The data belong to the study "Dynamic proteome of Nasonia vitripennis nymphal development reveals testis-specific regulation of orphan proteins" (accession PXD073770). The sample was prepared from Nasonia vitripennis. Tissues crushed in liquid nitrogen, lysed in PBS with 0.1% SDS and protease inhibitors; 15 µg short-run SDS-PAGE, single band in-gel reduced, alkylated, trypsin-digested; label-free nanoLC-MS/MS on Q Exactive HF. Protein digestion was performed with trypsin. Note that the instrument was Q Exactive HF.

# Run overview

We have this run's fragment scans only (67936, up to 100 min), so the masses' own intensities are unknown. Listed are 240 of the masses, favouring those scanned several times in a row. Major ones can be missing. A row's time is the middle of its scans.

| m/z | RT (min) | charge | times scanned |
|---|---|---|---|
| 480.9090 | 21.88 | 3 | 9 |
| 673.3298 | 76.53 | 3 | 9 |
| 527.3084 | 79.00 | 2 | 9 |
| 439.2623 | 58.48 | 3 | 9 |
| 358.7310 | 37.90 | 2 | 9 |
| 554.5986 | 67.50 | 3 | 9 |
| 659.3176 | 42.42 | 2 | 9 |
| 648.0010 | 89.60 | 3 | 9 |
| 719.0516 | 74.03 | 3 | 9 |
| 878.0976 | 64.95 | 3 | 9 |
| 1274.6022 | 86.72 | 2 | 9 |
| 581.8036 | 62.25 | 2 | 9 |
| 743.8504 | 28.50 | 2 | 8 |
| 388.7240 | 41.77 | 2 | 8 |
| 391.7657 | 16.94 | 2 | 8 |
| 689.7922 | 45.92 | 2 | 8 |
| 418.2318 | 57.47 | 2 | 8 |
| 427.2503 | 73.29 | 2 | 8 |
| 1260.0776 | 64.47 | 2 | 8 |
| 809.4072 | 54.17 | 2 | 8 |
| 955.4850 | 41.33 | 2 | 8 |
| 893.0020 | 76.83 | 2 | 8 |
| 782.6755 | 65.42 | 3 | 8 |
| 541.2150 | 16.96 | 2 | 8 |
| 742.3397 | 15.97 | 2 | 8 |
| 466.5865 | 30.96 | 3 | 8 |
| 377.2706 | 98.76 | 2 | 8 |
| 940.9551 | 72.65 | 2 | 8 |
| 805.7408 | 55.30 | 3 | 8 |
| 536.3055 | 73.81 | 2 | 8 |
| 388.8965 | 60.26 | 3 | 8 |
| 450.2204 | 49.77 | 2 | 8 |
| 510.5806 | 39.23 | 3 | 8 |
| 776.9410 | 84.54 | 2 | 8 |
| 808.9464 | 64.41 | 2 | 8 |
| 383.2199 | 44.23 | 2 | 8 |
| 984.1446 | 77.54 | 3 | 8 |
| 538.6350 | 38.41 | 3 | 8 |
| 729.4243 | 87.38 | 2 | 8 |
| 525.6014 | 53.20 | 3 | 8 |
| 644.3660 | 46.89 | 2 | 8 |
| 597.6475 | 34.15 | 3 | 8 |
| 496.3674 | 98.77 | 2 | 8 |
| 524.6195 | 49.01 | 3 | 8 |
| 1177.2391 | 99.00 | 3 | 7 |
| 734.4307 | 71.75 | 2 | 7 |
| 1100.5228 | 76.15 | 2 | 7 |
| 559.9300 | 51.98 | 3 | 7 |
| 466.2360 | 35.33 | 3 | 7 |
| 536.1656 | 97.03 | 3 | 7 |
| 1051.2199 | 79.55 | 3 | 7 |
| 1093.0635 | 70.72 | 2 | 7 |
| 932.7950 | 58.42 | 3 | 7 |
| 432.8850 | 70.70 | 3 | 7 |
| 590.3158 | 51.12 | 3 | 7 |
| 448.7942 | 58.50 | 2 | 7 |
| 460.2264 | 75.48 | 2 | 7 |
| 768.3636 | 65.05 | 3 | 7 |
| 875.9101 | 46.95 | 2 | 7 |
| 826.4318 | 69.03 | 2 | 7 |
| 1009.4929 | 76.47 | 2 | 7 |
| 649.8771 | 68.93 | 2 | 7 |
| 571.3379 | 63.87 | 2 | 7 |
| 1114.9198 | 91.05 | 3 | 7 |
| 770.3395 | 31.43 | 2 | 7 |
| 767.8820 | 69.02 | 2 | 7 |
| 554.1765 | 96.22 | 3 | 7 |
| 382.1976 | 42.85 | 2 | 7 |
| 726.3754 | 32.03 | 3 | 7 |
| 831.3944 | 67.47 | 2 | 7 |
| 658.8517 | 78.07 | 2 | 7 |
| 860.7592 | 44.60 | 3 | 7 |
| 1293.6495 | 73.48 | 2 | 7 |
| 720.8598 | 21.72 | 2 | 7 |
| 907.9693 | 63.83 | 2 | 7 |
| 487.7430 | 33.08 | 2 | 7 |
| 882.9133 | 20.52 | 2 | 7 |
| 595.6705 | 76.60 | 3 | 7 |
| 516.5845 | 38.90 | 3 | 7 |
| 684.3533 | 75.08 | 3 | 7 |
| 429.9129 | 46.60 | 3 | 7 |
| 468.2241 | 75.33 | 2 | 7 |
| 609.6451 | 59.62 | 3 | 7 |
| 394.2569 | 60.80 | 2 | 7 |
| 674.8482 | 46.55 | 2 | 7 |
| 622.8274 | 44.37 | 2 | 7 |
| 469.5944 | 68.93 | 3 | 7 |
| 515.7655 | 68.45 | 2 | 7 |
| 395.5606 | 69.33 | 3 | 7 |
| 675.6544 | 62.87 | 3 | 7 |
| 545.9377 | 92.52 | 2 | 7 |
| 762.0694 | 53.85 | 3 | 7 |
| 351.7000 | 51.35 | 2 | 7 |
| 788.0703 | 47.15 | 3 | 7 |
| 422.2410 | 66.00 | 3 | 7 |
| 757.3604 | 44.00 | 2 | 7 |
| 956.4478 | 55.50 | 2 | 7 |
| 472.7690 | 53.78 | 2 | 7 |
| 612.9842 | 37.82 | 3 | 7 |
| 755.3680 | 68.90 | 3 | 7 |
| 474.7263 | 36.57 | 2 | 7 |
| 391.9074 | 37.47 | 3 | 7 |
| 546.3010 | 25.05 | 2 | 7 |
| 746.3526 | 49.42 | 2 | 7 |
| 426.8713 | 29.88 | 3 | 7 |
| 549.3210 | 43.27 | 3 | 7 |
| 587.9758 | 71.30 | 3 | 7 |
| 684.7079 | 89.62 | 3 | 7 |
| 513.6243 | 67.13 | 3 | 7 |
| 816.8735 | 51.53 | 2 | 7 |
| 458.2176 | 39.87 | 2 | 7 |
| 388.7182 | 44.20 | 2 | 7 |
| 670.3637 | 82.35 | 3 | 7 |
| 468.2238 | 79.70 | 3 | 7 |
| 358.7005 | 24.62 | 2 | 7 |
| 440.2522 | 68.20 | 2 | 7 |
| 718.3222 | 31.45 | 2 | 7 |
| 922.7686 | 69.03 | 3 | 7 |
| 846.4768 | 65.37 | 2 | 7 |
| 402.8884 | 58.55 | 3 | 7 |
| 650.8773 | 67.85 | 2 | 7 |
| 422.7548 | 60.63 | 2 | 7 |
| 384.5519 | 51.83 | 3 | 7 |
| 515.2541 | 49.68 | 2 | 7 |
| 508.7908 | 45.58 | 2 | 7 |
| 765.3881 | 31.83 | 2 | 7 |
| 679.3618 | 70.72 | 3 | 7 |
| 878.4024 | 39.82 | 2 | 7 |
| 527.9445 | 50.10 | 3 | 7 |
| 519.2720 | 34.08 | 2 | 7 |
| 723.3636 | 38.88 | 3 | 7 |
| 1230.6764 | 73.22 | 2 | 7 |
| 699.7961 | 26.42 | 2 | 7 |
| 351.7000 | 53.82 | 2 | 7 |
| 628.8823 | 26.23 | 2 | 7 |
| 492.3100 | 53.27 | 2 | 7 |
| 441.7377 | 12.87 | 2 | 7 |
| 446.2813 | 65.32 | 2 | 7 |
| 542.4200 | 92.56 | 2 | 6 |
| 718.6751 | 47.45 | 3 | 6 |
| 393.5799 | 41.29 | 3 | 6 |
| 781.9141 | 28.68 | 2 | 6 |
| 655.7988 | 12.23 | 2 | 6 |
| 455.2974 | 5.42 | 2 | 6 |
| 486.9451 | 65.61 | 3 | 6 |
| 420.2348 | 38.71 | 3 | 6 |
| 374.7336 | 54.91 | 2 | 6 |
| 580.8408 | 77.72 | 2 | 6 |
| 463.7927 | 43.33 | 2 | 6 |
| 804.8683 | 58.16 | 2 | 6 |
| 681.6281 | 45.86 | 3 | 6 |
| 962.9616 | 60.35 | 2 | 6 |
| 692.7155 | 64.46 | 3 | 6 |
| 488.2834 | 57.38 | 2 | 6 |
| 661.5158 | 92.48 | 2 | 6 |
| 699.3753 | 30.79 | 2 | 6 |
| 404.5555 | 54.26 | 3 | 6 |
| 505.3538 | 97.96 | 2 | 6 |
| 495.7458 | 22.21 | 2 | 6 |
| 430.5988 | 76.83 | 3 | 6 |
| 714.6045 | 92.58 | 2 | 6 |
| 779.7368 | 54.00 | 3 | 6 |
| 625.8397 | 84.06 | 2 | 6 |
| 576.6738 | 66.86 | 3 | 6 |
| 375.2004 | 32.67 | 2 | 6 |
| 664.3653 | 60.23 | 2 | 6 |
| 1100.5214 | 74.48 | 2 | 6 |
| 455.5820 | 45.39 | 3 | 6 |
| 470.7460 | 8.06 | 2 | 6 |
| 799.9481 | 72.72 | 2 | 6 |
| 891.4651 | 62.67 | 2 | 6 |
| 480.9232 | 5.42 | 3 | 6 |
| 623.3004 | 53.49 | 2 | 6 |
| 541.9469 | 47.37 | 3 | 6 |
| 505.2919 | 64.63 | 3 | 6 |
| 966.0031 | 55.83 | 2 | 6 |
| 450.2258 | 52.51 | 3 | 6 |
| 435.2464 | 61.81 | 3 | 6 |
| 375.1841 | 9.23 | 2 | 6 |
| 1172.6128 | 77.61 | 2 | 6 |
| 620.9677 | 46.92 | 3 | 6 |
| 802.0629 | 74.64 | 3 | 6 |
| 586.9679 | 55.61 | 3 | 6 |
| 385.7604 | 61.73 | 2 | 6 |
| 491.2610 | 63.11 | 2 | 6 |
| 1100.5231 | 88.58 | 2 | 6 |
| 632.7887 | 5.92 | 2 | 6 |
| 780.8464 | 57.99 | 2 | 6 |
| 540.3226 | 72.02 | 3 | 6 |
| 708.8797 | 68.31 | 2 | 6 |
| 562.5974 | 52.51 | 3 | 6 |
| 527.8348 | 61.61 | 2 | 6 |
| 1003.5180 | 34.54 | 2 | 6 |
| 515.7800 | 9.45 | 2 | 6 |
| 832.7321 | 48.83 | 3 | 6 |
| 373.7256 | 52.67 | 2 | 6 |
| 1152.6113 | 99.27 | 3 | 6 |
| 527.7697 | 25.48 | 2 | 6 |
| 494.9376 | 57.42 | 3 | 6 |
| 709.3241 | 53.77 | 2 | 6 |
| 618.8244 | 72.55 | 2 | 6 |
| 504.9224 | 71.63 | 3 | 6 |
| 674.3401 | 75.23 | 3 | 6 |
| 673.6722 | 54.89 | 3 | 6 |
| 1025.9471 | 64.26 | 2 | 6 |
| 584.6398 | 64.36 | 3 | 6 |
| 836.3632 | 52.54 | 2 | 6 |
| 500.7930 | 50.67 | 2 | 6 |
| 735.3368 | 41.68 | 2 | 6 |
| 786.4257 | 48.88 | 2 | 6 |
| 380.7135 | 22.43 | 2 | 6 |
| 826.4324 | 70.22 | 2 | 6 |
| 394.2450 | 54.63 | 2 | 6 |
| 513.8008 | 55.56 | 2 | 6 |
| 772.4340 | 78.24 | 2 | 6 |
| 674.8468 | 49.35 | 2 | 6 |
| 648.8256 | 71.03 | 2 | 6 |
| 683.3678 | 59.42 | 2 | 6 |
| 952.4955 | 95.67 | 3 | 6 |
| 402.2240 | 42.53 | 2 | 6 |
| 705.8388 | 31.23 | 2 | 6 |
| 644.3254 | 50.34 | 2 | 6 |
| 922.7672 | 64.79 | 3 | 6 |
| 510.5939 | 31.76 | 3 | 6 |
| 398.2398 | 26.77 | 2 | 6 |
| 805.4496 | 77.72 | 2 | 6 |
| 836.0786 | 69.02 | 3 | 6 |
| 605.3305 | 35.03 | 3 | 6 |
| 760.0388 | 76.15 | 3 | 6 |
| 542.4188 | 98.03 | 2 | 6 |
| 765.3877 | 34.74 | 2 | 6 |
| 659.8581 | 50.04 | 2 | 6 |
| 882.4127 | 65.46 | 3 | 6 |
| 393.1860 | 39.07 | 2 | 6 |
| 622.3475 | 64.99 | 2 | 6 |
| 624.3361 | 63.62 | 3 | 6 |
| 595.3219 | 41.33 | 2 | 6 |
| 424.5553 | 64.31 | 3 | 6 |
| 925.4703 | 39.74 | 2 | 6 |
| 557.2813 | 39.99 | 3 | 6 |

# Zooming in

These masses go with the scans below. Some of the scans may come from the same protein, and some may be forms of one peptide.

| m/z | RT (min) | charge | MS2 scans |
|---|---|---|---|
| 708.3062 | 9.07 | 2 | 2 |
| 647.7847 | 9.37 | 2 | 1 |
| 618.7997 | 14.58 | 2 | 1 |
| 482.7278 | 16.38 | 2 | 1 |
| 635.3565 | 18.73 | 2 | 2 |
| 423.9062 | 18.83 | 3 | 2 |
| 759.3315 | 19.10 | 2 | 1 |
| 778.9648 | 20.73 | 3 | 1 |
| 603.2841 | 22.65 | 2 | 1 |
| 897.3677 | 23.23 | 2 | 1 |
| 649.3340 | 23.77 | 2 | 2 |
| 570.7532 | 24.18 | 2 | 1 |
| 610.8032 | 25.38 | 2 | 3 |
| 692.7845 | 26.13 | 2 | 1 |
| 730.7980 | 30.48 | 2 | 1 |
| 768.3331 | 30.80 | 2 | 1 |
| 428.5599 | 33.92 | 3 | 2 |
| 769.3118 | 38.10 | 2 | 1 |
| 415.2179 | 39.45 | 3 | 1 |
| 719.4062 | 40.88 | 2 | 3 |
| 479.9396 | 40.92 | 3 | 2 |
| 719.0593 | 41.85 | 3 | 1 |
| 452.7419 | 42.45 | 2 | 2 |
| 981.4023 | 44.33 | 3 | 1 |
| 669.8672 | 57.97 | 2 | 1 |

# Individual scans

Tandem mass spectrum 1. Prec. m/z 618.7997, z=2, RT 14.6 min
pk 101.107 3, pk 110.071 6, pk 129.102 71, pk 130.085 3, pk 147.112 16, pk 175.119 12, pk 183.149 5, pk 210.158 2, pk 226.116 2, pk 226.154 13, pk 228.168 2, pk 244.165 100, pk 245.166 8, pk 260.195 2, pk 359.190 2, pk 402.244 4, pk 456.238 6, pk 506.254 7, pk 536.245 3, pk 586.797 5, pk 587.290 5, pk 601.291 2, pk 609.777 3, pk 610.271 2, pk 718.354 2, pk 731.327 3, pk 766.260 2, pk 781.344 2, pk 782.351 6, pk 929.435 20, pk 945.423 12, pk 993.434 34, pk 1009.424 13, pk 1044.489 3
Peaks accounted for:
101.11,a1
129.10,y1-18
130.09,y1-17
147.11,y1
210.16,b2-18
226.15,y2-18
228.17,b2
244.17,y2
245.17,y2+i
359.19,y3
456.24,y4
506.25,b4
586.80,parent-64^2
609.78,parent-18^2
610.27,parent-17^2
731.33,y6
781.34,b6
945.42,y8-64
993.43,b8
1009.42,y8
1044.49,y9-64
Plausible peptides:
1) KVYDQM(+15.99)PDPK [0.99]
From: Probable NADH dehydrogenase [ubiquinone] iron-sulfur protein 7, mitochondrial (A0A7M7QRQ9)

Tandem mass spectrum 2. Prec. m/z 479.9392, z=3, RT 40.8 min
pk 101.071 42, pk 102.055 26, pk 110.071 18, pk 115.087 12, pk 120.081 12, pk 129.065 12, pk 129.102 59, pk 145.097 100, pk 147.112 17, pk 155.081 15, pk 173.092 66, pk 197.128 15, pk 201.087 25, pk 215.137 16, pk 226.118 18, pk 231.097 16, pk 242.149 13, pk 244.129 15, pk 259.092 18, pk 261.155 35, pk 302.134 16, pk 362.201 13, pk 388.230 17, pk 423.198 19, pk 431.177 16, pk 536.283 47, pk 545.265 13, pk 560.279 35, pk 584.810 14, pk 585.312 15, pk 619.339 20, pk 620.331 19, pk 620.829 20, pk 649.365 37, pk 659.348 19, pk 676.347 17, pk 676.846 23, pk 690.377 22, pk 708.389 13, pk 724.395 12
Peaks accounted for:
110.07,immonium H
129.10,y1-18
147.11,y1
173.09,y3-17^2
244.13,y2-17
261.16,y2
362.20,y3
423.20,b4
536.28,b5
619.34,y6
649.37,b6
690.38,y7
Plausible peptides:
1) HADVIIVAGTVTNK [0.99]
From: Probable NADH dehydrogenase [ubiquinone] iron-sulfur protein 7, mitochondrial (A0A7M7QRQ9)

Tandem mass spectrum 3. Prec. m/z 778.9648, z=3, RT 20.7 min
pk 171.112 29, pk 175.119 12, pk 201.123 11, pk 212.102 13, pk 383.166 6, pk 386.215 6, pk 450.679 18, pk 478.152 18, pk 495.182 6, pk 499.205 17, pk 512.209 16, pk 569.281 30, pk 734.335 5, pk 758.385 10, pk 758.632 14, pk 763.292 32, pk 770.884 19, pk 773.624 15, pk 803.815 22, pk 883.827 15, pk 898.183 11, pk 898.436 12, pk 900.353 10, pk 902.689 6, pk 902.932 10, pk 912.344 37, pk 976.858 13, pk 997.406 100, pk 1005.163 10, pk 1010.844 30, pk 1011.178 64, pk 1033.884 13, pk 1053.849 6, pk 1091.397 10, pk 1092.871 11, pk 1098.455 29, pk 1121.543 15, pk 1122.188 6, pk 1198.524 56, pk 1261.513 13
Peaks accounted for:
175.12,y1
212.10,int PN
383.17,b4
386.22,y3
450.68,y7^2
495.18,b5-17
499.21,y8^2
512.21,b5
763.29,y6
803.82,y13^2
883.83,y14^2
900.35,y7
912.34,y15^2
976.86,y16^2
997.41,y8
1033.88,y17^2
1098.46,y9
1261.51,y10
Plausible peptides:
1) GPNNEGC(+57.02)GC(+57.02)QYTPHGC(+57.02)C(+57.02)PNR [0.99]
From: Papilin (A0A7M7QCG3)

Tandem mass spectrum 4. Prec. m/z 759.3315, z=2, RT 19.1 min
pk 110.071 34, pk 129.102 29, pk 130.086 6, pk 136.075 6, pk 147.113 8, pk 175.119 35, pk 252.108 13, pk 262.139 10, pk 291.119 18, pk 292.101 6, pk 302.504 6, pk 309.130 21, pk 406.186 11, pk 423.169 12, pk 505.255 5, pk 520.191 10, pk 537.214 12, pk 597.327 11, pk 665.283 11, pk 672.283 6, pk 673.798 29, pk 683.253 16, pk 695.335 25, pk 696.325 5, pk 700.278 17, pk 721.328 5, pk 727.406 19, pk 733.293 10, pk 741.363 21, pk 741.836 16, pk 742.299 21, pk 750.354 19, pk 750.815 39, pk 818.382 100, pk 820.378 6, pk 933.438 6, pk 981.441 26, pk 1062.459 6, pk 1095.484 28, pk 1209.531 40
Peaks accounted for:
110.07,immonium H
136.08,immonium Y
175.12,y1
252.11,int NH
291.12,b3-18
292.10,b3-17
309.13,b3
406.19,y3
423.17,b4
505.26,y4
520.19,b5-17
537.21,b5
665.28,y11-17^2
672.28,a6
673.80,y11^2
683.25,b6-17
700.28,b6
721.33,y6
750.82,parent-17^2
818.38,y7
981.44,y8
1095.48,y9
1209.53,y10
Plausible peptides:
1) GNHNNYPSEVAC(+57.02)R [0.99]
From: Papilin (A0A7M7QCG3)

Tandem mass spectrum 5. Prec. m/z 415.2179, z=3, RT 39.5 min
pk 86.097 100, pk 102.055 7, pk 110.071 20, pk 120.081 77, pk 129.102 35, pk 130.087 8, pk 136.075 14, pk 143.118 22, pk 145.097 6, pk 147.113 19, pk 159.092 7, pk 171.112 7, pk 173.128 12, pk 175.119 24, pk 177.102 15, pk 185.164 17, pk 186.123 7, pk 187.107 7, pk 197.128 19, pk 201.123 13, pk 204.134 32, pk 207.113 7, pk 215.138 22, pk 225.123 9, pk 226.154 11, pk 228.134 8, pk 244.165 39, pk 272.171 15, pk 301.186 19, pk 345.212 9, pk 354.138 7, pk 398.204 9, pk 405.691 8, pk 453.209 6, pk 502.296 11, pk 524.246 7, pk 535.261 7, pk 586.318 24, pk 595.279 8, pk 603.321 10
Peaks accounted for:
86.10,immonium L/I
110.07,immonium H
120.08,immonium F
129.10,y1-18
130.09,y1-17
143.12,int VA-28
147.11,y1
171.11,int VA
186.12,y2-18
187.11,y2-17
204.13,y2
228.13,int NI
354.14,b3
453.21,b4
502.30,y5
524.25,b5
595.28,b6
Plausible peptides:
1) THDVAAFANIGK [0.99]
From: Large ribosomal subunit protein uL18m (A0A7M7PX60)

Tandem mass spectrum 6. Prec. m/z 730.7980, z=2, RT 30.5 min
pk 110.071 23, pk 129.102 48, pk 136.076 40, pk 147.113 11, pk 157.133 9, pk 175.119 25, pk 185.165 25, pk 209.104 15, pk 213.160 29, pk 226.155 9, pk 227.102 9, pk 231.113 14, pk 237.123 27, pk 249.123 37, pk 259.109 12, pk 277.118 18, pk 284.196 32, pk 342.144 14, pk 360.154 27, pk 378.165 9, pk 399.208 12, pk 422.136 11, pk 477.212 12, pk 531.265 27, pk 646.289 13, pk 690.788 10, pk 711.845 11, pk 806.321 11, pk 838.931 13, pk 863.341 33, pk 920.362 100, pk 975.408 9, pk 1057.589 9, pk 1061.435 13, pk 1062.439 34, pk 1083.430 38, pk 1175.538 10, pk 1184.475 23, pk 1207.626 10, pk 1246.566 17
Peaks accounted for:
136.08,immonium Y
175.12,y1
249.12,a2
259.11,b2-18
277.12,b2
360.15,b3-18
378.17,b3
531.27,y5
646.29,y6
806.32,y7
863.34,y8
920.36,y9
1083.43,y10
1184.48,y11
Plausible peptides:
1) EFTYGGC(+57.02)DGNANR [0.99]
From: Papilin (A0A7M7QCG3)

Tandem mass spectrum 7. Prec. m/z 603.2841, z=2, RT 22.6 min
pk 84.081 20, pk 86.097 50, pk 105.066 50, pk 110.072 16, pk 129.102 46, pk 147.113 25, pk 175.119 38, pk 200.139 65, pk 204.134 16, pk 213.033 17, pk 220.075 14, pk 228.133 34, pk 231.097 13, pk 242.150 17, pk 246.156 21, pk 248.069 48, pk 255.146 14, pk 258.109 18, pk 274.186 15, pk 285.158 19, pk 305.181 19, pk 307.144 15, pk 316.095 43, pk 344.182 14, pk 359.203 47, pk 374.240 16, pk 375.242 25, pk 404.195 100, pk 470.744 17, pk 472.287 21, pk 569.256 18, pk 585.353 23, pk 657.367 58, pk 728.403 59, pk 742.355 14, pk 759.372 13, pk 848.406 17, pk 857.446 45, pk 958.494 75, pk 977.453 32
Peaks accounted for:
86.10,immonium L/I
175.12,y1
220.08,a2
248.07,b2
258.11,int EAG
359.20,y3
470.74,y9-18^2
472.29,y4
657.37,y6
728.40,y7
857.45,y8
958.49,y9
Plausible peptides:
1) SC(+57.02)TEAGQLPSR [0.99]
From: Papilin (A0A7M7QCG3)

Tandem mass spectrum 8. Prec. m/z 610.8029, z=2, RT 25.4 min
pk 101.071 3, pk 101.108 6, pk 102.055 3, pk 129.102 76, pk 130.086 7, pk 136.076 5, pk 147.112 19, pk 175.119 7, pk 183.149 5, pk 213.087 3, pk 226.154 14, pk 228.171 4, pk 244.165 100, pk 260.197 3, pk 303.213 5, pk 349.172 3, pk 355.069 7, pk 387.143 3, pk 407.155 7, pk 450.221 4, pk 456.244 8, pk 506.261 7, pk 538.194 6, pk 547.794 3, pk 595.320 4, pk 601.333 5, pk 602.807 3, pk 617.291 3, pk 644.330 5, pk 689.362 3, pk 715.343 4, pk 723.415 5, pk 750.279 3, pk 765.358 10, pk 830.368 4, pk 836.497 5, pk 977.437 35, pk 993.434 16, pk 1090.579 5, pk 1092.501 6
Relative to scan 1, this peptide measures about 15.99 Da lighter. Recurring here: scan 1's b2, b4, y1, y2 and y4. Shifted by that mass: scan 1's b6 to 765.36, b8 to 977.44, y6 to 715.34, y8 to 993.43.
Peaks accounted for:
101.07,immonium Q
101.11,a1
129.10,y1-18
130.09,y1-17
136.08,immonium Y
147.11,y1
213.09,int PD
226.15,y2-18
228.17,b2
244.17,y2
349.17,y6-18^2
407.16,int YDQ
456.24,y4
506.26,b4
538.19,int YDQM
617.29,b5-17
715.34,y6
765.36,b6
830.37,y7
977.44,b8
993.43,y8
1092.50,y9
Plausible peptides:
1) KVYDQMPDPK [0.99]
From: Probable NADH dehydrogenase [ubiquinone] iron-sulfur protein 7, mitochondrial (A0A7M7QRQ9)

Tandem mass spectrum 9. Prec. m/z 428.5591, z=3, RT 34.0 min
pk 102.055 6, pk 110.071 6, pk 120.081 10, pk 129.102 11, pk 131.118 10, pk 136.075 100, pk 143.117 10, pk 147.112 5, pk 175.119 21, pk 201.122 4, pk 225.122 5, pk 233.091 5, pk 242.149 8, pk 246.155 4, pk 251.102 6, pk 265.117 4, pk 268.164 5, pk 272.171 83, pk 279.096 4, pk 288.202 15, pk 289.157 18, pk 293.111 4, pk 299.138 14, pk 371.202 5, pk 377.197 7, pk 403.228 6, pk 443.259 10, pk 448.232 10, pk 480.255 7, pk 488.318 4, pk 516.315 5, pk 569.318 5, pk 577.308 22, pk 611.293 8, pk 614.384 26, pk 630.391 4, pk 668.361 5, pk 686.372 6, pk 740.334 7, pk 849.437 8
Peaks accounted for:
102.06,immonium E
136.08,immonium Y
175.12,y1
246.16,y2
377.20,y3
443.26,b4
448.23,y4
611.29,y5
740.33,y6
Plausible peptides:
1) KTNVVEYAMAR at M+2 [0.98]
From: Probable NADH dehydrogenase [ubiquinone] iron-sulfur protein 7, mitochondrial (A0A7M7QRQ9)

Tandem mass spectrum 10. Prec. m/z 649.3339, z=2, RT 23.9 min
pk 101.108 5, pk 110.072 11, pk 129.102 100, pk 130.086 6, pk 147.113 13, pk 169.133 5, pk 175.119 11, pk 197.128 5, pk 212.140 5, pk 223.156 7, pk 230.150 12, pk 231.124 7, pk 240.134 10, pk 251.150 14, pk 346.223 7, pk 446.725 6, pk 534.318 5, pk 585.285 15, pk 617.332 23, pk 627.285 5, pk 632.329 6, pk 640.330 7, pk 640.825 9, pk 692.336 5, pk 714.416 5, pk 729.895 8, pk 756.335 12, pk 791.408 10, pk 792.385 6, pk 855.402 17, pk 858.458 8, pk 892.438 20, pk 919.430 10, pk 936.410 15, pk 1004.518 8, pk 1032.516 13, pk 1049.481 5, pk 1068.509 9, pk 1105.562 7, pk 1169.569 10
Peaks accounted for:
101.11,a1
175.12,y1
212.14,b2-18
230.15,b2
585.29,y10^2
617.33,parent-64^2
640.33,parent-18^2
640.83,parent-17^2
692.34,y6-64
756.34,y6
791.41,y7-64
855.40,y7
1004.52,y9-64
1068.51,y9
1105.56,y10-64
1169.57,y10
Plausible peptides:
1) KTNVVEYAM(+15.99)AR [0.99]
From: Probable NADH dehydrogenase [ubiquinone] iron-sulfur protein 7, mitochondrial (A0A7M7QRQ9)

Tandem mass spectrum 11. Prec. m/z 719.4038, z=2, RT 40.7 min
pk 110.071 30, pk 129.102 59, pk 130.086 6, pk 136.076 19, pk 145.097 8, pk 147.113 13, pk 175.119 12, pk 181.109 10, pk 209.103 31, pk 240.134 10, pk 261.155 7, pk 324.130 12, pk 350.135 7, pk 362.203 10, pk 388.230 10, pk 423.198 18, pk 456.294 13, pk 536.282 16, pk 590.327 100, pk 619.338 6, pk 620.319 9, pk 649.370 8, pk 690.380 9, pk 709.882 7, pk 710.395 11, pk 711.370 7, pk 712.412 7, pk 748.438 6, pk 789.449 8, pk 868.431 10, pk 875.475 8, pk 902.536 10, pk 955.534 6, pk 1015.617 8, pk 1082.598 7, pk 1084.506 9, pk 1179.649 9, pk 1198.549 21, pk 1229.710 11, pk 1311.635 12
The same neutral mass as scan 2, at another charge and at about the same time. Shared peaks include scan 2's b4, b5, b6, y1, y2, y3, y6 and y7.
Peaks accounted for:
110.07,immonium H
129.10,y1-18
130.09,y1-17
147.11,y1
181.11,a2
209.10,b2
261.16,y2
324.13,b3
362.20,y3
423.20,b4
536.28,b5
619.34,y6
649.37,b6
690.38,y7
710.40,parent-18^2
748.44,b7
789.45,y8
902.54,y9
1015.62,y10
1229.71,y12
Plausible peptides:
1) HADVIIVAGTVTNK [0.99]
From: Probable NADH dehydrogenase [ubiquinone] iron-sulfur protein 7, mitochondrial (A0A7M7QRQ9)
Apparently also in the isolation window: KLNSETFGVASMR [z=2] - y1 175.12, y6 620.32, y8 868.43, y10 1084.51, y11 1198.55, y12 1311.64

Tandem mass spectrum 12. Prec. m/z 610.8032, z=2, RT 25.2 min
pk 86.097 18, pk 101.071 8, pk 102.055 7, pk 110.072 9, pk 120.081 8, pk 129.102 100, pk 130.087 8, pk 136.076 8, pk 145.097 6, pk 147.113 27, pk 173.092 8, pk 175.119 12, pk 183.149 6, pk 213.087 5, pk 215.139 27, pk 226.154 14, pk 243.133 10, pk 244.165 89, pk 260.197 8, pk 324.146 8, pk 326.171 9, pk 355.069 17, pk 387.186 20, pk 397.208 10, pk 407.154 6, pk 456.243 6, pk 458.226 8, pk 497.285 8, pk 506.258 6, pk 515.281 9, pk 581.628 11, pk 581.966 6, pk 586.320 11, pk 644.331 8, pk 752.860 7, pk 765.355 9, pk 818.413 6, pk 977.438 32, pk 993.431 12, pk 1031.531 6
The same precursor as scan 8 and at about the same time. Recurring here: scan 8's b4, b6, b8, y1, y2, y4 and y8.
Peaks accounted for:
101.07,immonium Q
129.10,y1-18
130.09,y1-17
136.08,immonium Y
147.11,y1
226.15,y2-18
244.17,y2
407.15,int YDQ
456.24,y4
506.26,b4
765.36,b6
977.44,b8
993.43,y8
Plausible peptides:
1) KVYDQMPDPK [0.99]
From: Probable NADH dehydrogenase [ubiquinone] iron-sulfur protein 7, mitochondrial (A0A7M7QRQ9)

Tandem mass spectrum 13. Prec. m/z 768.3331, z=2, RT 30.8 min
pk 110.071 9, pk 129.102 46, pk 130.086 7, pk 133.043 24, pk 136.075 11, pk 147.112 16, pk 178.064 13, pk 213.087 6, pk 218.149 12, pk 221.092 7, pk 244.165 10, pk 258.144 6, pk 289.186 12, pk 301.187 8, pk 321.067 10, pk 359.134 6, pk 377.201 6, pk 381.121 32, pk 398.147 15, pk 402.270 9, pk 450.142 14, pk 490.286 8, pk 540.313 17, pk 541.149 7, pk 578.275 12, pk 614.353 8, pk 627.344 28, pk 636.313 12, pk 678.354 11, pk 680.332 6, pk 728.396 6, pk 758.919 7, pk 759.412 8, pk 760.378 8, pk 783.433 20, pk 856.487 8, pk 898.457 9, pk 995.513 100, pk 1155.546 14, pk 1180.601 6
Peaks accounted for:
129.10,y1-18
130.09,y1-17
133.04,immonium C(cam)
136.08,immonium Y
147.11,y1
213.09,int PD
221.09,b2
244.17,y2
301.19,y3
321.07,int C(+57.02)C(+57.02)
381.12,b3
540.31,y6
541.15,b4
578.28,y12^2
627.34,y7
783.43,y9
898.46,y10
995.51,y11
1155.55,y12
Plausible peptides:
1) YGC(+57.02)C(+57.02)PDGVSPAAGPK [0.99]
From: Papilin (A0A7M7QCG3)
Apparently also in the isolation window: ALQDHLKNPDIAAK [z=2] - y2 218.15, y3 289.19, y4 402.27, y6 614.35, b6 678.35, y7 728.40, y8 856.49

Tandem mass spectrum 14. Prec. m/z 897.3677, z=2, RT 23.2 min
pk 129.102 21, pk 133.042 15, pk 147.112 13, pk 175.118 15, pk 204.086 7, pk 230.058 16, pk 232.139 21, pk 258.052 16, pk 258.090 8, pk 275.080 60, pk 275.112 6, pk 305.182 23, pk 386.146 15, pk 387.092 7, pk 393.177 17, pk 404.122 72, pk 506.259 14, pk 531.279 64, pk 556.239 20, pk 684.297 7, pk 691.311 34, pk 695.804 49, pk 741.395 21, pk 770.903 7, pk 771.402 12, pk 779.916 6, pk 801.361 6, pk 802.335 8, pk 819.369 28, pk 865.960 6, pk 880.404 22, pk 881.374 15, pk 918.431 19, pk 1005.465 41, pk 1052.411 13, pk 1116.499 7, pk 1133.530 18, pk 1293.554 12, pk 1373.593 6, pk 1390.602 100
Peaks accounted for:
129.10,y1-18
133.04,a1
147.11,y1
258.05,b2-17
258.09,int PC(+57.02)
275.08,b2
305.18,y3
386.15,int PC(+57.02)Q
387.09,b3-17
404.12,b3
531.28,y5
691.31,y6
695.80,y12^2
801.36,y7-18
802.34,y7-17
819.37,y7
918.43,y8
1005.47,y9
1116.50,y10-17
1133.53,y10
1293.55,y11
1373.59,y12-17
1390.60,y12
Plausible peptides:
1) C(+57.02)NEPC(+57.02)QSVQC(+57.02)PEGTK [0.99]
From: Papilin (A0A7M7QCG3)

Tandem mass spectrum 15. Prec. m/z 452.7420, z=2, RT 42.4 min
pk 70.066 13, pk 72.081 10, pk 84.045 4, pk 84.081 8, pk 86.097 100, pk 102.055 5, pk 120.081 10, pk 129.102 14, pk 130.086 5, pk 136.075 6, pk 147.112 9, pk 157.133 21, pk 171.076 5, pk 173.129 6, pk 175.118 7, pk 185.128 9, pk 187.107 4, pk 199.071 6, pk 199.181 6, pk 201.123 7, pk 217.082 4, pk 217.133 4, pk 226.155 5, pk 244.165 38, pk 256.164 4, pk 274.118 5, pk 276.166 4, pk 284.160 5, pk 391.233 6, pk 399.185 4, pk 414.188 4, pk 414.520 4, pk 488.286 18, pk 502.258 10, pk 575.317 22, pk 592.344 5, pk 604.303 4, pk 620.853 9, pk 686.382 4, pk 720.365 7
Peaks accounted for:
70.07,immonium P
84.05,immonium E-18
84.08,immonium K-17
86.10,immonium L/I
102.06,a1
120.08,immonium F
129.10,y1-18
130.09,y1-17
147.11,y1
173.13,int SI-28
199.07,b2-18
201.12,int SI
217.08,b2
226.16,y2-18
244.17,y2
391.23,y3
399.19,b4-18
488.29,y4
575.32,y5
Plausible peptides:
1) ESISPFPK [0.99]
From: Probable NADH dehydrogenase [ubiquinone] iron-sulfur protein 7, mitochondrial (A0A7M7QRQ9)

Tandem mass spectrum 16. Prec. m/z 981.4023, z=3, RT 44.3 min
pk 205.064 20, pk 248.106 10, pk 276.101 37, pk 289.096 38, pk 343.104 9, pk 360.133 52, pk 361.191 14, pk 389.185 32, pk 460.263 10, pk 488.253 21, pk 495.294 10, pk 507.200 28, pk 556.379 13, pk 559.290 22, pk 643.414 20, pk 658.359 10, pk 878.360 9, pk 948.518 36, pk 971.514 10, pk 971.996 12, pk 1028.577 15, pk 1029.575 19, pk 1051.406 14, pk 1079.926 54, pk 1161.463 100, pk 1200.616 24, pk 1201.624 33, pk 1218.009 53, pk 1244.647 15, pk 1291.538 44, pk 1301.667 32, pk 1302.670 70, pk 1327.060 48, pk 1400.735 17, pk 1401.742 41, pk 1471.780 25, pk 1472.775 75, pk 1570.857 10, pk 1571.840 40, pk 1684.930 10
Peaks accounted for:
289.10,b2
343.10,b3-17
360.13,b3
507.20,b4
878.36,y14^2
1051.41,y17^2
1079.93,y18^2
1161.46,y19^2
1218.01,y20^2
1291.54,y21^2
1327.06,y22^2
Plausible peptides:
1) C(+57.02)QAFIYGGC(+57.02)EGNANRYETEEQC(+57.02)ER at M+1 [0.90]
From: Papilin (A0A7M7QCG3)

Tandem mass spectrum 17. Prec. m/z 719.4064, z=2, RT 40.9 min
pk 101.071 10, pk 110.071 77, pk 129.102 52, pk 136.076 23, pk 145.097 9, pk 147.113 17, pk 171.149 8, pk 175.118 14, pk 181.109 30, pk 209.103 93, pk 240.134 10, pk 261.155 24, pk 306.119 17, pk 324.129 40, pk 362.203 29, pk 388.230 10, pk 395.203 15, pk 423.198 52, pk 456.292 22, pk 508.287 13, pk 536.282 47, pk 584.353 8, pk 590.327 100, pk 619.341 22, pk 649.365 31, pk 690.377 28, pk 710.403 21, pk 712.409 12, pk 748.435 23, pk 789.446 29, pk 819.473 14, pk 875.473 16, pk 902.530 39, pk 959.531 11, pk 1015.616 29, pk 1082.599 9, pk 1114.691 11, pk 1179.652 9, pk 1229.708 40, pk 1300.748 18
Same neutral mass as scan 2, in a different charge state and at about the same time. Recurring here: that scan's b4, b5, b6, y1, y2, y3, y6 and y7.
Peaks accounted for:
110.07,immonium H
129.10,y1-18
147.11,y1
181.11,a2
209.10,b2
261.16,y2
306.12,b3-18
324.13,b3
362.20,y3
395.20,a4
423.20,b4
508.29,a5
536.28,b5
619.34,y6
649.37,b6
690.38,y7
710.40,parent-18^2
748.44,b7
789.45,y8
819.47,b8
902.53,y9
959.53,b10-18
1015.62,y10
1114.69,y11
1229.71,y12
1300.75,y13
Plausible peptides:
1) HADVIIVAGTVTNK [0.99]
From: Probable NADH dehydrogenase [ubiquinone] iron-sulfur protein 7, mitochondrial (A0A7M7QRQ9)

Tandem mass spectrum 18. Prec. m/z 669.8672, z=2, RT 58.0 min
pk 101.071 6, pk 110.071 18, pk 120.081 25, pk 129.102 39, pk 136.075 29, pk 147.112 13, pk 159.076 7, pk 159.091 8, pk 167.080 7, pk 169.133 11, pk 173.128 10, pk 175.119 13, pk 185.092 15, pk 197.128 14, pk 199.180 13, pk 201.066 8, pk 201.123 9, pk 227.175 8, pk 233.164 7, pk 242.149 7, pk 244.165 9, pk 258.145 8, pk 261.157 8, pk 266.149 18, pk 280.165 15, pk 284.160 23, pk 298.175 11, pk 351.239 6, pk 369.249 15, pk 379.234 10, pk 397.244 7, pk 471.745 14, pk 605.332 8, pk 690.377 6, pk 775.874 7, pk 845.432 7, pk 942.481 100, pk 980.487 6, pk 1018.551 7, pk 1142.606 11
Peaks accounted for:
159.08,int SA
167.08,int PS-18
169.13,a2
173.13,int SI-28
175.12,y1
185.09,int PS
197.13,b2
201.12,int SI
266.15,b3-18
280.17,int PSI-18
284.16,b3
298.18,int PSI
369.25,a4
379.23,b4-18
397.24,b4
471.75,y9^2
845.43,y8
942.48,y9
1142.61,y11
Plausible peptides:
1) VPSIPSAAC(+57.02)ALPR [0.90]
From: Papilin (A0A7M7QCG3)

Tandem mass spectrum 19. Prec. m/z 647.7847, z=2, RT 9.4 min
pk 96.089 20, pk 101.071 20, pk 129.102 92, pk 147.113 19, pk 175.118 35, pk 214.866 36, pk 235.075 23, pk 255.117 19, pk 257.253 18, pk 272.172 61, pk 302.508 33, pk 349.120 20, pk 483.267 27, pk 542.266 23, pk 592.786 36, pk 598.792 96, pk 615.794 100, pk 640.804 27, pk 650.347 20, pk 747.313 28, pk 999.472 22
Peaks accounted for: -
Plausible peptides: no peptide assigned

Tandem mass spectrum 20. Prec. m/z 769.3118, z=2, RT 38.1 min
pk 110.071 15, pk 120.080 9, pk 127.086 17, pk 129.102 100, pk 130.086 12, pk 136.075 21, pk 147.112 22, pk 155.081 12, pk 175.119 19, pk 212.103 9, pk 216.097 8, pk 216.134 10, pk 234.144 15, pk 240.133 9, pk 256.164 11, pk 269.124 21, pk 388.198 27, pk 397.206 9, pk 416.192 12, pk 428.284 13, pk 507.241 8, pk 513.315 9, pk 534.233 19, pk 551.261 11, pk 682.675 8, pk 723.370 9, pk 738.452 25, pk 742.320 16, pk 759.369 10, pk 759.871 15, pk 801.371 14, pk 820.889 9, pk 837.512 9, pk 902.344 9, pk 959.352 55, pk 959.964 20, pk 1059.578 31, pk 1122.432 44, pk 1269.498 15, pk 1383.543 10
Peaks accounted for:
120.08,immonium F
127.09,a2
129.10,y1-18
130.09,y1-17
136.08,immonium Y
147.11,y1
155.08,b2
212.10,int PN
216.13,y2-18
234.14,y2
269.12,b3
388.20,a4
397.21,y3
416.19,b4
742.32,y6
902.34,y7
1122.43,y9
1269.50,y10
1383.54,y11
Plausible peptides:
1) GPNFYGC(+57.02)GC(+57.02)QYSK [0.99]
From: Papilin (A0A7M7QCG3)

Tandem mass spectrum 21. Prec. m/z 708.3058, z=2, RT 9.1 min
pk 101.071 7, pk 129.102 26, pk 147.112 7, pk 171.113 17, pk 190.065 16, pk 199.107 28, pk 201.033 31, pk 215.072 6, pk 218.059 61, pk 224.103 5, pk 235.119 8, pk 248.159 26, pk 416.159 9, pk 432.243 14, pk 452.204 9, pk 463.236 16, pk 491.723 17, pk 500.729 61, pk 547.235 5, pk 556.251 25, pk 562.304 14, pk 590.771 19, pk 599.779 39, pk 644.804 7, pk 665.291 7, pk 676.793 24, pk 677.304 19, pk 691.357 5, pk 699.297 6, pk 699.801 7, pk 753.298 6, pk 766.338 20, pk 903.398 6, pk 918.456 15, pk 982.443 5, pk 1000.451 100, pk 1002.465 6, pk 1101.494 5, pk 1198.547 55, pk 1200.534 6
Peaks accounted for:
101.07,immonium Q
129.10,y1-18
147.11,y1
171.11,int PT-28
190.07,a2
199.11,int PT
218.06,b2
235.12,int PH
248.16,y2
416.16,b4
452.20,y7^2
491.72,y8-18^2
500.73,y8^2
590.77,y10-18^2
599.78,y10^2
665.29,y5
699.30,parent-18^2
699.80,parent-18^2+i
753.30,int PHTC(+57.02)QE
766.34,y6
903.40,y7
982.44,y8-18
1000.45,y8
1101.49,y9
1198.55,y10
Plausible peptides:
1) GC(+57.02)PTPHTC(+57.02)QETK [0.99]
From: Papilin (A0A7M7QCG3)

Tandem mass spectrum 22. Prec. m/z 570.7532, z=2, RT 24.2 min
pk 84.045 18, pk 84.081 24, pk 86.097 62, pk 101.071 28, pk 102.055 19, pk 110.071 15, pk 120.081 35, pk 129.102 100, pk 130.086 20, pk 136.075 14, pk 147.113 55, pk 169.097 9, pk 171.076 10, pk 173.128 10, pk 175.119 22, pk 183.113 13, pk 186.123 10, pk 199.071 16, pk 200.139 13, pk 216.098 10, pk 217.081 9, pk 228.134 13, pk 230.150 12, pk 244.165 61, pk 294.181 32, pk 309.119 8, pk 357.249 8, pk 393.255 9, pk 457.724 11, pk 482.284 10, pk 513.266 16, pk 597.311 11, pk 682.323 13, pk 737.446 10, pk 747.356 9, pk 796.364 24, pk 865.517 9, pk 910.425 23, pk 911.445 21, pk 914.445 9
Peaks accounted for:
84.05,immonium E-18
84.08,immonium K-17
101.07,immonium Q
102.06,a1
120.08,immonium F
129.10,y1-18
130.09,y1-17
147.11,y1
199.07,b2-18
217.08,b2
294.18,y2
682.32,y5
796.36,y6
Plausible peptides:
1) ESQNC(+57.02)EVFK [0.99]
From: Papilin (A0A7M7QCG3)

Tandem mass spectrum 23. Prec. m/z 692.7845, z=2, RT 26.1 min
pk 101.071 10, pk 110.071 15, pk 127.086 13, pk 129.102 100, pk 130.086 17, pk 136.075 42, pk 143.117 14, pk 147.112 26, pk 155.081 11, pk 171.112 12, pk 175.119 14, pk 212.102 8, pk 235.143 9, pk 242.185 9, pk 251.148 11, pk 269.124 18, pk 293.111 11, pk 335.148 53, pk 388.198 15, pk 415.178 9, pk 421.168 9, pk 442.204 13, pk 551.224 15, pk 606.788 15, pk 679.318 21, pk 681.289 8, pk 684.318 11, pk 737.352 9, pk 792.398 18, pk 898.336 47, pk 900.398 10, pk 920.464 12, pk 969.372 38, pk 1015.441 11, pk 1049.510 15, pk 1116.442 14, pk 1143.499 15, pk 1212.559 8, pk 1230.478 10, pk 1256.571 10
Peaks accounted for:
127.09,a2
129.10,y1-18
130.09,y1-17
147.11,y1
155.08,b2
269.12,b3
421.17,y7^2
681.29,y6
898.34,y8
969.37,y9
1116.44,y10
1230.48,y11
Plausible peptides:
1) GPNFAGC(+57.02)TC(+57.02)DASK [0.99]
From: Papilin (A0A7M7QCG3)
Apparently also in the isolation window: AVYEQLKTDC(+57.02)R [z=2] - b2 171.11, y1 175.12, y2 335.15, y4 551.22, y5 679.32, y6 792.40, y7 920.46, y9 1212.56

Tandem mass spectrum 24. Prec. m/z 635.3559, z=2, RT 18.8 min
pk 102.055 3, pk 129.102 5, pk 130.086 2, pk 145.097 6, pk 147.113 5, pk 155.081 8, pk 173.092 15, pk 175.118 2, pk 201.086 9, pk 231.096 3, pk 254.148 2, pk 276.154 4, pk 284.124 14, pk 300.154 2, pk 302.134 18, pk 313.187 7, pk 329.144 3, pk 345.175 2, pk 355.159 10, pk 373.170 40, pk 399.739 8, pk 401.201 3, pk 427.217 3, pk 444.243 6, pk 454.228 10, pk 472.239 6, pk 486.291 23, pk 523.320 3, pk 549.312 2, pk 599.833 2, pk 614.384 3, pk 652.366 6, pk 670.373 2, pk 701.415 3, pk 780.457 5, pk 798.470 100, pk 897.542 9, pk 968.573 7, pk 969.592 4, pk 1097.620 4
Peaks accounted for:
102.06,immonium E
129.10,y1-18
130.09,y1-17
145.10,a2
147.11,y1
155.08,b2-18
173.09,b2
201.09,int EA
231.10,int TE
276.15,y2
284.12,b3-18
300.15,int EAV
302.13,b3
313.19,int PSK
345.18,a4
355.16,b4-18
373.17,b4
399.74,y7^2
401.20,int TEAV
444.24,a5
454.23,b5-18
472.24,b5
486.29,y4
523.32,int PSKPI
549.31,y10^2
599.83,y11^2
614.38,y5
652.37,int PSKPIE
701.42,y6
780.46,y7-18
798.47,y7
897.54,y8
968.57,y9
1097.62,y10
Plausible peptides:
1) ATEAVPSKPIEK [0.99]
From: Probable NADH dehydrogenase [ubiquinone] iron-sulfur protein 7, mitochondrial (A0A7M7QRQ9)

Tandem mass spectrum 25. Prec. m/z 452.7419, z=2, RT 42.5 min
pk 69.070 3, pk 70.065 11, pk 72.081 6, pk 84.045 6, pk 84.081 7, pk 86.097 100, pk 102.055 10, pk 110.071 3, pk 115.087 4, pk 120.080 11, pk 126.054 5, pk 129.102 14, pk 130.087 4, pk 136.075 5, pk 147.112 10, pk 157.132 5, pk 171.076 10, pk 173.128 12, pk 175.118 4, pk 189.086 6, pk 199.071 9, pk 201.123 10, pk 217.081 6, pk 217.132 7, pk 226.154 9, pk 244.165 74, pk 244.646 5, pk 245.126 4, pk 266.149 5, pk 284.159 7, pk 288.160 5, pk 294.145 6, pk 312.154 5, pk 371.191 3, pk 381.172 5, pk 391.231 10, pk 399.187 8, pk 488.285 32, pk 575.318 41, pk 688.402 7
The same precursor as scan 15 and at about the same time. Shared peaks include scan 15's b2, y1, y2, y3, y4 and y5.
Peaks accounted for:
70.07,immonium P
84.05,immonium E-18
84.08,immonium K-17
86.10,immonium L/I
102.06,a1
120.08,immonium F
129.10,y1-18
130.09,y1-17
147.11,y1
173.13,int SI-28
189.09,a2
199.07,b2-18
201.12,int SI
217.08,b2
217.13,int PF-28
226.15,y2-18
244.17,y2
244.65,y4^2
245.13,int PF
288.16,y5^2
312.15,b3-18
391.23,y3
399.19,b4-18
488.29,y4
575.32,y5
688.40,y6
Plausible peptides:
1) ESISPFPK [0.99]
From: Probable NADH dehydrogenase [ubiquinone] iron-sulfur protein 7, mitochondrial (A0A7M7QRQ9)

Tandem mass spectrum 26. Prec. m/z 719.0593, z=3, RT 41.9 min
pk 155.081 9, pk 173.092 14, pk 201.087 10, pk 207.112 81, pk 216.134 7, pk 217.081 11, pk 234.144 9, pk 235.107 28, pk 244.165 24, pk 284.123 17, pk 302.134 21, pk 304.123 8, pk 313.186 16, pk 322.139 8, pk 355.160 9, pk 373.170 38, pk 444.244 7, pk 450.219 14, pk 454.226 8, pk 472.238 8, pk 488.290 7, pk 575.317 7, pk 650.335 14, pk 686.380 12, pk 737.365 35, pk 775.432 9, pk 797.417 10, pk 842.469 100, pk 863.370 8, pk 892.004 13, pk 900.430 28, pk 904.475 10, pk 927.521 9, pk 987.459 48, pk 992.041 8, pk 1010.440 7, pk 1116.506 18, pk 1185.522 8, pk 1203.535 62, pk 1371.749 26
Relative to scan 24, the neutral mass is about 885.46 Da heavier. Shared peaks include scan 24's b2, b3, b4 and b5. Moved by the same mass, divided by the ion's charge: scan 24's y4 to 1371.75 (y12 here), y7^2 to 842.47 (y15^2 here), y10^2 to 992.04 (y18^2 here).
Peaks accounted for:
155.08,b2-18
173.09,b2
201.09,int EA
216.13,int SK
217.08,int ES
244.17,y2
284.12,b3-18
302.13,b3
313.19,int PSK
355.16,b4-18
373.17,b4
444.24,a5
454.23,b5-18
472.24,b5
488.29,y4
575.32,y5
686.38,y12^2
775.43,y7
842.47,y15^2
892.00,y16^2
904.48,y8
927.52,y17^2
992.04,y18^2
1371.75,y12
Plausible peptides:
1) ATEAVPSKPIEKESISPFPK [0.99]
From: Probable NADH dehydrogenase [ubiquinone] iron-sulfur protein 7, mitochondrial (A0A7M7QRQ9)

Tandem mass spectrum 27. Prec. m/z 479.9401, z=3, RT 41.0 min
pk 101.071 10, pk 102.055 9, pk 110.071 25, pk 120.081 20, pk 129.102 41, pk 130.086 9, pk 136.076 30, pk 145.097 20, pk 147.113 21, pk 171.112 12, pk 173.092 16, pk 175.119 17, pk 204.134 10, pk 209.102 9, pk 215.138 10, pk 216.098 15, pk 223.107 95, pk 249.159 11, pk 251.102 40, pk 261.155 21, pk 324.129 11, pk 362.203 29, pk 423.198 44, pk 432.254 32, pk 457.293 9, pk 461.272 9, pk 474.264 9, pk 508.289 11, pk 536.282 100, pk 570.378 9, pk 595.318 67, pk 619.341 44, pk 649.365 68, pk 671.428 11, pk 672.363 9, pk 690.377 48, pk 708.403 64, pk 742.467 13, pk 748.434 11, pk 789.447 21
The same neutral mass as scan 17, at another charge and at about the same time. Recurring here: that scan's b6, b7, y1, y2, y3, y6, y7 and y8.
Peaks accounted for:
110.07,immonium H
129.10,y1-18
130.09,y1-17
147.11,y1
171.11,int VA
173.09,y3-17^2
209.10,b2
216.10,int TN
261.16,y2
324.13,b3
362.20,y3
423.20,b4
461.27,y4
474.26,parent-17^3
508.29,a5
536.28,b5
619.34,y6
649.37,b6
672.36,y7-18
690.38,y7
748.43,b7
789.45,y8
Plausible peptides:
1) HADVIIVAGTVTNK [0.99]
From: Probable NADH dehydrogenase [ubiquinone] iron-sulfur protein 7, mitochondrial (A0A7M7QRQ9)

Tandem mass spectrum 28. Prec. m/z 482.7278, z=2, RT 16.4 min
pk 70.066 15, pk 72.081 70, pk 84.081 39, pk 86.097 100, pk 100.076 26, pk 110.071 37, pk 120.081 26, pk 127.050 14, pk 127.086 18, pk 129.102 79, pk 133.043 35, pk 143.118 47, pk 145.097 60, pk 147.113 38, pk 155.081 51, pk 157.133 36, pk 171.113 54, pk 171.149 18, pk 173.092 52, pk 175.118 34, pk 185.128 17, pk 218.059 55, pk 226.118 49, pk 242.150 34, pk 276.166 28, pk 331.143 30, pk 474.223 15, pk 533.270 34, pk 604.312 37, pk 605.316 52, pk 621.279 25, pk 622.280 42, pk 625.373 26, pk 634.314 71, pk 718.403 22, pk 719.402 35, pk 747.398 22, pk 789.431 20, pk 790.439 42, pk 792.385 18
Peaks accounted for:
86.10,immonium L/I
133.04,a1
175.12,y1
218.06,b2
276.17,y2
331.14,b3
533.27,y4
634.31,y5
747.40,y6
Plausible peptides:
1) C(+57.02)GLTQETR [0.99]
From: Papilin (A0A7M7QCG3)

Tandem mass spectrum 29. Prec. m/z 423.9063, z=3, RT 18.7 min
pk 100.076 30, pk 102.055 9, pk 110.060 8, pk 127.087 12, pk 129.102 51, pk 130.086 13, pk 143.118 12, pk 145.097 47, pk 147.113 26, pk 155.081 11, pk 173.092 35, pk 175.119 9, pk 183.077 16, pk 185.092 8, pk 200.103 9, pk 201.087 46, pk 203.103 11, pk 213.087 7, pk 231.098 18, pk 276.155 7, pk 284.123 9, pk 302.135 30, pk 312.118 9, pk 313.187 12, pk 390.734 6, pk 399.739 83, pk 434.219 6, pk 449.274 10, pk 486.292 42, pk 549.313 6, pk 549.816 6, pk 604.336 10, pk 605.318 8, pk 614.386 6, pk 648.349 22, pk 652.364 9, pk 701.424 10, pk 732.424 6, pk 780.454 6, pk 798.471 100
Same neutral mass as scan 24, at another charge and at about the same time. Recurring here: scan 24's y1, y2, y4, y5, y6, y7, y7^2 and y10^2.
Peaks accounted for:
102.06,immonium E
129.10,y1-18
130.09,y1-17
145.10,a2
147.11,y1
155.08,b2-18
173.09,b2
183.08,int EA-18
185.09,int PS
201.09,int EA
203.10,int TE-28
213.09,int TE-18
231.10,int TE
276.16,y2
284.12,b3-18
302.14,b3
313.19,int PSK
390.73,y7-18^2
399.74,y7^2
449.27,y8^2
486.29,y4
549.31,y10^2
549.82,y10^2+i
614.39,y5
652.36,int PSKPIE
701.42,y6
780.45,y7-18
798.47,y7
Plausible peptides:
1) ATEAVPSKPIEK [0.99]
From: Probable NADH dehydrogenase [ubiquinone] iron-sulfur protein 7, mitochondrial (A0A7M7QRQ9)

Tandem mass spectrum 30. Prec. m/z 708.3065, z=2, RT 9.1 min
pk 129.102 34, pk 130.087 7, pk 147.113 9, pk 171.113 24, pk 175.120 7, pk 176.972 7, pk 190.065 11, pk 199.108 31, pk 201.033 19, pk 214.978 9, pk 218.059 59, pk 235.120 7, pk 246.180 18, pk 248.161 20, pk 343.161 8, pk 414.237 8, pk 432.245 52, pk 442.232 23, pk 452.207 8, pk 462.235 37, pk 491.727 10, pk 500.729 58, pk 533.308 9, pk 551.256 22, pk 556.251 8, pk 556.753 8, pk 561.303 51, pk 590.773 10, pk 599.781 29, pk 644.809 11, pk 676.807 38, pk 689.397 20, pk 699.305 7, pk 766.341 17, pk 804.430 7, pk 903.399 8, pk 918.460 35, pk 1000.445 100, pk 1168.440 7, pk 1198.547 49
Same precursor as scan 21 and at about the same time. Recurring here: that scan's y2, y6, y7, y7^2, y8, y8^2, y10 and y10^2.
Peaks accounted for:
129.10,y1-18
130.09,y1-17
147.11,y1
171.11,int PT-28
190.07,a2
199.11,int PT
218.06,b2
235.12,int PH
248.16,y2
452.21,y7^2
491.73,y8-18^2
500.73,y8^2
551.26,y9^2
590.77,y10-18^2
599.78,y10^2
699.31,parent-18^2
766.34,y6
903.40,y7
1000.45,y8
1168.44,b10
1198.55,y10
Plausible peptides:
1) GC(+57.02)PTPHTC(+57.02)QETK [0.99]
From: Papilin (A0A7M7QCG3)

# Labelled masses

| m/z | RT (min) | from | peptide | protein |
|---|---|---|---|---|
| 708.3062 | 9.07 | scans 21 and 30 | GC(+57.02)PTPHTC(+57.02)QETK | Papilin (A0A7M7QCG3) |
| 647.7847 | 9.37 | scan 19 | unknown | - |
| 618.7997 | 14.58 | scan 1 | KVYDQM(+15.99)PDPK | Probable NADH dehydrogenase [ubiquinone] iron-sulfur protein 7, mitochondrial (A0A7M7QRQ9) |
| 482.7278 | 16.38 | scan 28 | C(+57.02)GLTQETR | Papilin (A0A7M7QCG3) |
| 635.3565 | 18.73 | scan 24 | ATEAVPSKPIEK | Probable NADH dehydrogenase [ubiquinone] iron-sulfur protein 7, mitochondrial (A0A7M7QRQ9) |
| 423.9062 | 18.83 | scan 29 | ATEAVPSKPIEK | Probable NADH dehydrogenase [ubiquinone] iron-sulfur protein 7, mitochondrial (A0A7M7QRQ9) |
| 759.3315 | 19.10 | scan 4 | GNHNNYPSEVAC(+57.02)R | Papilin (A0A7M7QCG3) |
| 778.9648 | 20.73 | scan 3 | GPNNEGC(+57.02)GC(+57.02)QYTPHGC(+57.02)C(+57.02)PNR | Papilin (A0A7M7QCG3) |
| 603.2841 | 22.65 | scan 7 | SC(+57.02)TEAGQLPSR | Papilin (A0A7M7QCG3) |
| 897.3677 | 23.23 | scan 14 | C(+57.02)NEPC(+57.02)QSVQC(+57.02)PEGTK | Papilin (A0A7M7QCG3) |
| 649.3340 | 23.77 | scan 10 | KTNVVEYAM(+15.99)AR | Probable NADH dehydrogenase [ubiquinone] iron-sulfur protein 7, mitochondrial (A0A7M7QRQ9) |
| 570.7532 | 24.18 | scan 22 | ESQNC(+57.02)EVFK | Papilin (A0A7M7QCG3) |
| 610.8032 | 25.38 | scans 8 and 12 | KVYDQMPDPK | Probable NADH dehydrogenase [ubiquinone] iron-sulfur protein 7, mitochondrial (A0A7M7QRQ9) |
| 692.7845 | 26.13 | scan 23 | GPNFAGC(+57.02)TC(+57.02)DASK | Papilin (A0A7M7QCG3) |
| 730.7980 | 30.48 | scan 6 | EFTYGGC(+57.02)DGNANR | Papilin (A0A7M7QCG3) |
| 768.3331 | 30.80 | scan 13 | YGC(+57.02)C(+57.02)PDGVSPAAGPK | Papilin (A0A7M7QCG3) |
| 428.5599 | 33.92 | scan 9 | KTNVVEYAMAR at M+2 | Probable NADH dehydrogenase [ubiquinone] iron-sulfur protein 7, mitochondrial (A0A7M7QRQ9) |
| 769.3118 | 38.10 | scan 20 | GPNFYGC(+57.02)GC(+57.02)QYSK | Papilin (A0A7M7QCG3) |
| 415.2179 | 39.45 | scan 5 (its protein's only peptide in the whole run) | THDVAAFANIGK | Large ribosomal subunit protein uL18m (A0A7M7PX60) (rests on one peptide) |
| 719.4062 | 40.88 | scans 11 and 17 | HADVIIVAGTVTNK | Probable NADH dehydrogenase [ubiquinone] iron-sulfur protein 7, mitochondrial (A0A7M7QRQ9) |
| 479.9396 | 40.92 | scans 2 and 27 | HADVIIVAGTVTNK | Probable NADH dehydrogenase [ubiquinone] iron-sulfur protein 7, mitochondrial (A0A7M7QRQ9) |
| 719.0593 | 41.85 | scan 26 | ATEAVPSKPIEKESISPFPK | Probable NADH dehydrogenase [ubiquinone] iron-sulfur protein 7, mitochondrial (A0A7M7QRQ9) |
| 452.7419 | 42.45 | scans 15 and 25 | ESISPFPK | Probable NADH dehydrogenase [ubiquinone] iron-sulfur protein 7, mitochondrial (A0A7M7QRQ9) |
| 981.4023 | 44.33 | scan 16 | C(+57.02)QAFIYGGC(+57.02)EGNANRYETEEQC(+57.02)ER at M+1 | Papilin (A0A7M7QCG3) |
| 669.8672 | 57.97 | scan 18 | VPSIPSAAC(+57.02)ALPR | Papilin (A0A7M7QCG3) |

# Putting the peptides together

- Scans 1, 2, 8, 9, 10, 11, 12, 15, 17, 24, 25, 26, 27 and 29: 6 peptides of Probable NADH dehydrogenase [ubiquinone] iron-sulfur protein 7, mitochondrial (A0A7M7QRQ9). These scans cover residues 40-70, 120-133 and 140-149 of its 217 residues.
- Scans 3, 4, 6, 7, 13, 14, 16, 18, 20, 21, 22, 23, 28 and 30: 13 peptides of Papilin (A0A7M7QCG3). These scans cover residues 543-550, 1227-1253, 1455-1467, 1480-1499, 1555-1567, 1589-1601, 1736-1744, 1750-1762, 2061-2084, 2122-2134, 2264-2278 and 2757-2767 of its 2786 residues.